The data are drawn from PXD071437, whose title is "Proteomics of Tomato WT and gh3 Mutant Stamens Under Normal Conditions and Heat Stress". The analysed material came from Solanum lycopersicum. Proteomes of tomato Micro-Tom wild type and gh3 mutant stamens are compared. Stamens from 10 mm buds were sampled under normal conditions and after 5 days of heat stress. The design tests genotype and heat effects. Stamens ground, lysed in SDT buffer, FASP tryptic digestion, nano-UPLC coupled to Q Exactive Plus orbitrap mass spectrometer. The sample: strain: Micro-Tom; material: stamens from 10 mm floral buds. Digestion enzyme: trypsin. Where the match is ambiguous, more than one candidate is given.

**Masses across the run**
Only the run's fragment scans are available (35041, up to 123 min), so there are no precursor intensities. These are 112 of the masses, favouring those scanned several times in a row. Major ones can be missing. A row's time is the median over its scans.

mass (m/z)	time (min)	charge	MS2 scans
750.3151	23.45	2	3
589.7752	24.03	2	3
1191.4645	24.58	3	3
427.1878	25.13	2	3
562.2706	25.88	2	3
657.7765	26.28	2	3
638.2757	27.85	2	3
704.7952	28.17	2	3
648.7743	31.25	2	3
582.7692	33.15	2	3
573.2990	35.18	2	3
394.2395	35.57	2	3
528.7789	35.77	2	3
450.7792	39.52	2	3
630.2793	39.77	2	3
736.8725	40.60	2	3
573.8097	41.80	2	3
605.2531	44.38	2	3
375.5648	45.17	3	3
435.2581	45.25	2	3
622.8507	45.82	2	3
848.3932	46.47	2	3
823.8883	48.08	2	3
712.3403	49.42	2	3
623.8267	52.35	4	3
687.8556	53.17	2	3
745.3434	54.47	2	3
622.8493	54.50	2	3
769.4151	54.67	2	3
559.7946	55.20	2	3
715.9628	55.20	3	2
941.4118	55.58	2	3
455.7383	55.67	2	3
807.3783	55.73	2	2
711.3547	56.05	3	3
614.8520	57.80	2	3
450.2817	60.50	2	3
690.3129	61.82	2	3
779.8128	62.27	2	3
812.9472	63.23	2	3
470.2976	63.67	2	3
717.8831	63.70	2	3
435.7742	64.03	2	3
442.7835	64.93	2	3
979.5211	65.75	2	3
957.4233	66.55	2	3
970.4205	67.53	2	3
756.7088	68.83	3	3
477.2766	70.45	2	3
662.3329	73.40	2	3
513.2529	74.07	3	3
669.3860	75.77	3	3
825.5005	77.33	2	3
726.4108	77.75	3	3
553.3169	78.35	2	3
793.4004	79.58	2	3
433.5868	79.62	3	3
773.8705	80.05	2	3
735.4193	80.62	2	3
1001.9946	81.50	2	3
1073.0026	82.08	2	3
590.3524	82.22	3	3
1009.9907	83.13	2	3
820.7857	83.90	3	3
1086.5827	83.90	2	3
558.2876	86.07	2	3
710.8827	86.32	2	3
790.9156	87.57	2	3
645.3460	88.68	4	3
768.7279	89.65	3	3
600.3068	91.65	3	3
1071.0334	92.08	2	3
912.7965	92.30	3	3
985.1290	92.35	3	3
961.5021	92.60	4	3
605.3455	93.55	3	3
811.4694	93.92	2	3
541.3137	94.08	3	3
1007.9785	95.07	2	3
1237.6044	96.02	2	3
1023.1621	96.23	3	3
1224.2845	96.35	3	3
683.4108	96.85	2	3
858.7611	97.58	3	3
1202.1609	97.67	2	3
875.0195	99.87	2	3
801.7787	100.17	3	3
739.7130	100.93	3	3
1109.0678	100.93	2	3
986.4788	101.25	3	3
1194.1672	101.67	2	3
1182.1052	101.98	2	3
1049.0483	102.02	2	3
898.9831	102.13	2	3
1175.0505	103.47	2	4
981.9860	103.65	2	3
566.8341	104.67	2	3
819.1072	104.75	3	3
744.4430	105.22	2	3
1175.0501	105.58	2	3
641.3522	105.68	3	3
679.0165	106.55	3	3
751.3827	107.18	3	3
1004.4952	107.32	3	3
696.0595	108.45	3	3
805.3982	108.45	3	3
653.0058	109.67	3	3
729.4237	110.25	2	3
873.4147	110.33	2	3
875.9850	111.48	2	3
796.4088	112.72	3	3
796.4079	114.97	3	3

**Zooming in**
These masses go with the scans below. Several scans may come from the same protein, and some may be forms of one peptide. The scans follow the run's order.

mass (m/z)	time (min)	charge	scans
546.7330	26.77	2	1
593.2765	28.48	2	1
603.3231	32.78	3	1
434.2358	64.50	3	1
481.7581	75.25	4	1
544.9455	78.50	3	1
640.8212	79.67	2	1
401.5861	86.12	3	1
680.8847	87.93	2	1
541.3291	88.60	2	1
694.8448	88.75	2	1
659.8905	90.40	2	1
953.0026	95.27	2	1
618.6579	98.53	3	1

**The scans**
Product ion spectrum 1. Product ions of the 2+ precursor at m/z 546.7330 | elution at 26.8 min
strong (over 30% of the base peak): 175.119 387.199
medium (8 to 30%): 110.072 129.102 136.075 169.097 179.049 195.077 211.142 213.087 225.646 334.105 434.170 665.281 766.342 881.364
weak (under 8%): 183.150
Proposed peptide: NPDTYDPDR
Confidence in the match: 99%
Runners-up: none
Peak identities:
- imm(Y), 136.075
- y1, 175.119
- b2-17, 195.077
- internal PD, 213.087
- y3, 387.199
- y6, 766.342
- y7, 881.364

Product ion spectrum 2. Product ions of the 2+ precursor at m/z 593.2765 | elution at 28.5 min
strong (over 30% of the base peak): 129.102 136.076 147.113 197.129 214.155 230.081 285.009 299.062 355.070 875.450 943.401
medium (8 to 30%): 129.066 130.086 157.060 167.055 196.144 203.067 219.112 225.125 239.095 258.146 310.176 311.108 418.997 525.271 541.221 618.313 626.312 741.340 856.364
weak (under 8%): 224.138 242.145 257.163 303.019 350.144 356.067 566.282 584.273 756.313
Proposed peptide: QLSDDTNTYK selected as M+1
Confidence in the match: 90%
Runners-up: none
Peak identities:
- y1-18, 129.102
- y1-17, 130.086
- imm(Y), 136.076
- y1, 147.113
- a2, 214.155
- b2-18, 224.138
- b2-17, 225.125
- y2, 310.176
- y4, 525.271
- b5-18, 541.221
- y5, 626.312
- y6, 741.340
- b7-18, 756.313
- y7, 856.364
- y8, 943.401

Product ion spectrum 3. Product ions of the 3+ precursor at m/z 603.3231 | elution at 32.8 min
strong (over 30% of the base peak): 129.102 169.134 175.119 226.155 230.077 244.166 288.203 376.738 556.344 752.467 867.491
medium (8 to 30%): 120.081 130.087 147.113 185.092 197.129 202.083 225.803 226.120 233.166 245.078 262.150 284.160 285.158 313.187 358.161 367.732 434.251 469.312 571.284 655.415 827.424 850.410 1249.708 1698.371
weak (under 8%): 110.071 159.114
Proposed peptide: NDNSKPVSVDPVSPKPK
Confidence in the match: 99%
Runners-up: none
Peak identities:
- y1-18, 129.102
- y1-17, 130.087
- y1, 147.113
- internal PV-28, 169.134
- internal SP, 185.092
- internal PV, 197.129
- a2, 202.083
- y2-18, 226.155
- b2, 230.077
- y2, 244.166
- internal PVS, 284.160
- internal SKP, 313.187
- y7-18^2, 367.732
- y7^2, 376.738
- y8^2, 434.251
- y4, 469.312
- y5, 556.344
- y6, 655.415
- y7, 752.467
- y8, 867.491
- y12, 1249.708

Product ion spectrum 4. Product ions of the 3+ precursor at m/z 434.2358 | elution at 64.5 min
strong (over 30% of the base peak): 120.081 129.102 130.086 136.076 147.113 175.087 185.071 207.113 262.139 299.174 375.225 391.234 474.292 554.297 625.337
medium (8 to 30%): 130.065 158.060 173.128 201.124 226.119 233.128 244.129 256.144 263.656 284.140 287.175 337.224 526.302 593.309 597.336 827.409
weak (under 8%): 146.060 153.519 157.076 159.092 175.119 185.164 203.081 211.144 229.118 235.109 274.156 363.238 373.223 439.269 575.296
Proposed peptide: no confident match

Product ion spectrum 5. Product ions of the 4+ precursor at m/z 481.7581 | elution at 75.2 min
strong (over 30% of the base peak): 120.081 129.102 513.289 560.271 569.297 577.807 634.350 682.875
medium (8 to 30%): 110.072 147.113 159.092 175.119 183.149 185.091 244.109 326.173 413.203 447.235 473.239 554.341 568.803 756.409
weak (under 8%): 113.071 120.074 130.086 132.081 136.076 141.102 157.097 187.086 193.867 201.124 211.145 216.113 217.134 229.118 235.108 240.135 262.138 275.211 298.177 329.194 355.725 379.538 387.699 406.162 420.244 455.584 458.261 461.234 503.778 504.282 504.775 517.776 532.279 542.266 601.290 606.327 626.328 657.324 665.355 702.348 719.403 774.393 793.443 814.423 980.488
Proposed peptide: SPLDFPIEWERPKPGR
Confidence in the match: 99%
Runners-up: none
Peak identities:
- imm(F), 120.081
- a2, 157.097
- imm(W), 159.092
- y1, 175.119
- internal PL-28, 183.149
- b2, 185.091
- internal LD-28, 201.124
- internal PL, 211.145
- internal LD, 229.118
- b3, 298.177
- internal PLD, 326.173
- y3, 329.194
- y6^2, 355.725
- b4, 413.203
- y7^2, 420.244
- y11^3, 455.584
- internal PLDF, 473.239
- y8-18^2, 504.282
- y8-17^2, 504.775
- y8^2, 513.289
- a5, 532.279
- b5-18, 542.266
- y5, 554.341
- b5, 560.271
- y9-18^2, 568.803
- y9-17^2, 569.297
- y9^2, 577.807
- y10^2, 634.350
- b6, 657.324
- y11^2, 682.875
- y12^2, 756.409

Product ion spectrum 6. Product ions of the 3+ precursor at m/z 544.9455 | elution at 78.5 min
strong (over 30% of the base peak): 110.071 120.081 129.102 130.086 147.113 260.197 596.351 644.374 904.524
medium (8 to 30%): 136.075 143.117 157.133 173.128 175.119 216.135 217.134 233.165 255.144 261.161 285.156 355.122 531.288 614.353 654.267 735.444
Proposed peptide: HGC(+57.02)LGEPFAYLQIK
Confidence in the match: 90%
Runners-up: none
Peak identities:
- imm(H), 110.071
- imm(F), 120.081
- y1-18, 129.102
- y1-17, 130.086
- imm(Y), 136.075
- y1, 147.113
- y2, 260.197
- b3, 355.122
- b6, 654.267
- y6, 735.444

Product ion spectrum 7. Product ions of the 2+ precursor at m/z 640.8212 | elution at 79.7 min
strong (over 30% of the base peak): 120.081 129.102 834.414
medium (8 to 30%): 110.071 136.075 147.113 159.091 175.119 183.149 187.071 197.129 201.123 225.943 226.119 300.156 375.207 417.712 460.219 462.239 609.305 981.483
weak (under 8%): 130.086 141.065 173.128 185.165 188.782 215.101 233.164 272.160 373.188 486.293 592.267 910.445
Proposed peptide: ADIFPQFSPMK
Confidence in the match: 99%
Runners-up: none
Peak identities:
- imm(F), 120.081
- y1-18, 129.102
- y1-17, 130.086
- y1, 147.113
- b2, 187.071
- internal PQ, 226.119
- a3, 272.160
- b3, 300.156
- internal FPQ, 373.188
- y3, 375.207
- y7^2, 417.712
- internal PQFS, 460.219
- y4, 462.239
- y5, 609.305
- y7, 834.414
- y8, 981.483

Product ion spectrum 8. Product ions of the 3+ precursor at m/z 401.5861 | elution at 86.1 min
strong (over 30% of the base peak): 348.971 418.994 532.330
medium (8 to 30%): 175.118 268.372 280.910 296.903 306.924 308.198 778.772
Proposed peptide: LHPPLIMLLR
Confidence in the match: 60%
Runners-up: none of these (40%)
Peak identities:
- y1, 175.118
- y4, 532.330

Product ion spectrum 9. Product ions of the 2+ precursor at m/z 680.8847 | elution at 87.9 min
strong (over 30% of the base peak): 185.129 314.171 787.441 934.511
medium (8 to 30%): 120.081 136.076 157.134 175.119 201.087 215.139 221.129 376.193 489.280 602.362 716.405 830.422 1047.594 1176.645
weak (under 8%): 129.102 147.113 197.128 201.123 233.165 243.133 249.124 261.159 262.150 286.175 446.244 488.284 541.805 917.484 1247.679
Proposed peptide: LAEIFANIINSR
Confidence in the match: 99%
Runners-up: none
Peak identities:
- imm(F), 120.081
- a2, 157.134
- y1, 175.119
- b2, 185.129
- internal AE, 201.087
- internal EI-28, 215.139
- internal IF-28, 233.165
- internal EI, 243.133
- internal IF, 261.159
- y2, 262.150
- a3, 286.175
- b3, 314.171
- y3, 376.193
- y4, 489.280
- y5, 602.362
- y6, 716.405
- y7, 787.441
- y8-17, 917.484
- y8, 934.511
- y9, 1047.594
- y10, 1176.645
- y11, 1247.679

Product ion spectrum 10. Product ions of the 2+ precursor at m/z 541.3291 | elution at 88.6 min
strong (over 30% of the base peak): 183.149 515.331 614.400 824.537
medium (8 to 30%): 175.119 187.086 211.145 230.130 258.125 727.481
Proposed peptide: AWPIVGGLIR
Confidence in the match: 99%
Runners-up: none
Peak identities:
- y1, 175.119
- internal PI-28, 183.149
- internal PI, 211.145
- a2, 230.130
- b2, 258.125
- y5, 515.331
- y6, 614.400
- y7, 727.481
- y8, 824.537

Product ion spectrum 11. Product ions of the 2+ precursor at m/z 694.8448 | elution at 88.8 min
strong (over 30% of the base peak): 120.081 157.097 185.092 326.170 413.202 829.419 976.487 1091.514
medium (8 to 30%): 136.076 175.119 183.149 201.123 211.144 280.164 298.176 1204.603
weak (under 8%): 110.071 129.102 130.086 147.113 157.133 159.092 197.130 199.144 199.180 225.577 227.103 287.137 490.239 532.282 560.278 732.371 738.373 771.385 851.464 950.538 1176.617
Compared with scan 5, the neutral mass is about 535.33 Da lighter. Recurring here: scan 5's b2, b3, b4, b5 and y1.
Proposed peptide: SPLDFPIEWER
Confidence in the match: 99%
Runners-up: none
Peak identities:
- imm(F), 120.081
- a2, 157.097
- imm(W), 159.092
- y1, 175.119
- internal PL-28, 183.149
- b2, 185.092
- internal PL, 211.144
- b3-18, 280.164
- y2-17, 287.137
- b3, 298.176
- internal PLD, 326.170
- b4, 413.202
- y3, 490.239
- b5, 560.278
- y5, 732.371
- y6, 829.419
- y7, 976.487
- y8, 1091.514
- y9, 1204.603

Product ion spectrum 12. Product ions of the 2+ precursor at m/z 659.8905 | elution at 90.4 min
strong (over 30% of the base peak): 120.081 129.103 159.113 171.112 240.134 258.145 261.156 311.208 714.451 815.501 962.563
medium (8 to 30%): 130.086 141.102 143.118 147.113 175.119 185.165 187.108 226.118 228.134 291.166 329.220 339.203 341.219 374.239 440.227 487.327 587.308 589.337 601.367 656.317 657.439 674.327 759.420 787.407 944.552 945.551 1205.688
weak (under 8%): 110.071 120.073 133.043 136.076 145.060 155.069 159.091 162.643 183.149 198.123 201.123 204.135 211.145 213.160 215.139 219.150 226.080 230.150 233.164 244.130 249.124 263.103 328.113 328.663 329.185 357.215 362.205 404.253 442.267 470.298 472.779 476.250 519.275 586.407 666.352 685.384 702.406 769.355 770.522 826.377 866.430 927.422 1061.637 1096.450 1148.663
Proposed peptide: LGSVFTLNLLNK
Confidence in the match: 99%
Runners-up: none
Peak identities:
- imm(F), 120.081
- y1-18, 129.103
- y1-17, 130.086
- a2, 143.118
- internal GS, 145.060
- y1, 147.113
- internal SV-28, 159.113
- b2, 171.112
- internal SV, 187.108
- internal TL, 215.139
- internal LN, 228.134
- a3, 230.150
- b3-18, 240.134
- y2-17, 244.130
- internal FT, 249.124
- b3, 258.145
- y2, 261.156
- internal TLN, 329.185
- a4, 329.220
- b4-18, 339.203
- internal LNL, 341.219
- b4, 357.215
- internal FTL, 362.205
- y3, 374.239
- internal TLNL, 442.267
- y4-17, 470.298
- y8-18^2, 472.779
- internal FTLN, 476.250
- y4, 487.327
- y5, 601.367
- y6, 714.451
- y7, 815.501
- y8-18, 944.552
- b9, 945.551
- y8, 962.563
- y9, 1061.637
- y10, 1148.663
- y11, 1205.688
Apparently also in the isolation window: RAPDFSLFDTC(+57.02)FDLSGK/3 at m/z 659.31, with y2 204.135, y3 291.166, y4 404.253, b4 440.227, y5 519.275, b6 674.327, b7 787.407, y7 826.377, y8 927.422

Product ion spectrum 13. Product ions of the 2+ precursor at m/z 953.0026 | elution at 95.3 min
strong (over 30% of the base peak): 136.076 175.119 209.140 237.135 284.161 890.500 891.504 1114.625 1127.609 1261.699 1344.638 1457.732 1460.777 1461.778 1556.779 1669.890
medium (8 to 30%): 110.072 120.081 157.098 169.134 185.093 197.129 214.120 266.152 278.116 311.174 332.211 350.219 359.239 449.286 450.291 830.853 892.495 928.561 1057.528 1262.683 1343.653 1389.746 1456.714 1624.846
Proposed peptide: unknown

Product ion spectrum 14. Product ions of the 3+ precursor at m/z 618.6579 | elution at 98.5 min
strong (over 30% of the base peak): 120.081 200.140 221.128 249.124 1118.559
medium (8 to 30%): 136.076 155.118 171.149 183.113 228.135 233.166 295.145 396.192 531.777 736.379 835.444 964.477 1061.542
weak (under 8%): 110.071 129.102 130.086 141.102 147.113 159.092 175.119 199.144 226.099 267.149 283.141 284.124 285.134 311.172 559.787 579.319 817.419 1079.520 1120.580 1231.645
Proposed peptide: NITFFIGPEVSAHFFK
Confidence in the match: 99%
Runners-up: none
Peak identities:
- imm(H), 110.071
- imm(F), 120.081
- y1-18, 129.102
- y1-17, 130.086
- y1, 147.113
- a2, 200.140
- y3^2, 221.128
- b2, 228.135
- internal TF, 249.124
- internal FF-28, 267.149
- internal GPE, 284.124
- internal HF, 285.134
- internal FF, 295.145
- b3-18, 311.172
- internal TFF, 396.192
- y10^2, 559.787
- y6, 736.379
- y7, 835.444
- y8, 964.477
- y9, 1061.542
- y10, 1118.559
- y11, 1231.645

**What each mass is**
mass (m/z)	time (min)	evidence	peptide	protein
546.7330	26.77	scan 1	NPDTYDPDR	CYP51
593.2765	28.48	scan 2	QLSDDTNTYK selected as M+1	-
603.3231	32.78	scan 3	NDNSKPVSVDPVSPKPK	Uncharacterized protein (K4CP70)
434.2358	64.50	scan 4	not assigned	-
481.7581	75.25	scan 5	SPLDFPIEWERPKPGR	Uncharacterized protein (A0A3Q7FYA5)
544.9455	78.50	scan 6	HGC(+57.02)LGEPFAYLQIK	CYP51
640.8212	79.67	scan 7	ADIFPQFSPMK	Uncharacterized protein (A0A3Q7FYA5)
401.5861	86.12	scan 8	LHPPLIMLLR (uncertain)	CYP51, if the peptide is right
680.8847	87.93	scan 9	LAEIFANIINSR	CYP51
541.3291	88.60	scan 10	AWPIVGGLIR	CYP51
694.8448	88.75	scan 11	SPLDFPIEWER	Uncharacterized protein (A0A3Q7FYA5)
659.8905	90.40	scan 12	LGSVFTLNLLNK	CYP51
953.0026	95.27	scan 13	not assigned	-
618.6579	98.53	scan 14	NITFFIGPEVSAHFFK	CYP51

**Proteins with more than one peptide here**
- Scans 1, 6, 9, 10, 12 and 14: 6 peptides of sterol 14alpha-demethylase (CYP51, A0A3Q7E9P0). These scans cover residues 43-52, 68-95, 234-245, 396-404 and 428-441 of its 487 residues. Scan 8 may belong here too.
- Scans 5, 7 and 11: 3 peptides of Uncharacterized protein (A0A3Q7FYA5). These scans cover residues 87-102 and 104-114 of its 137 residues.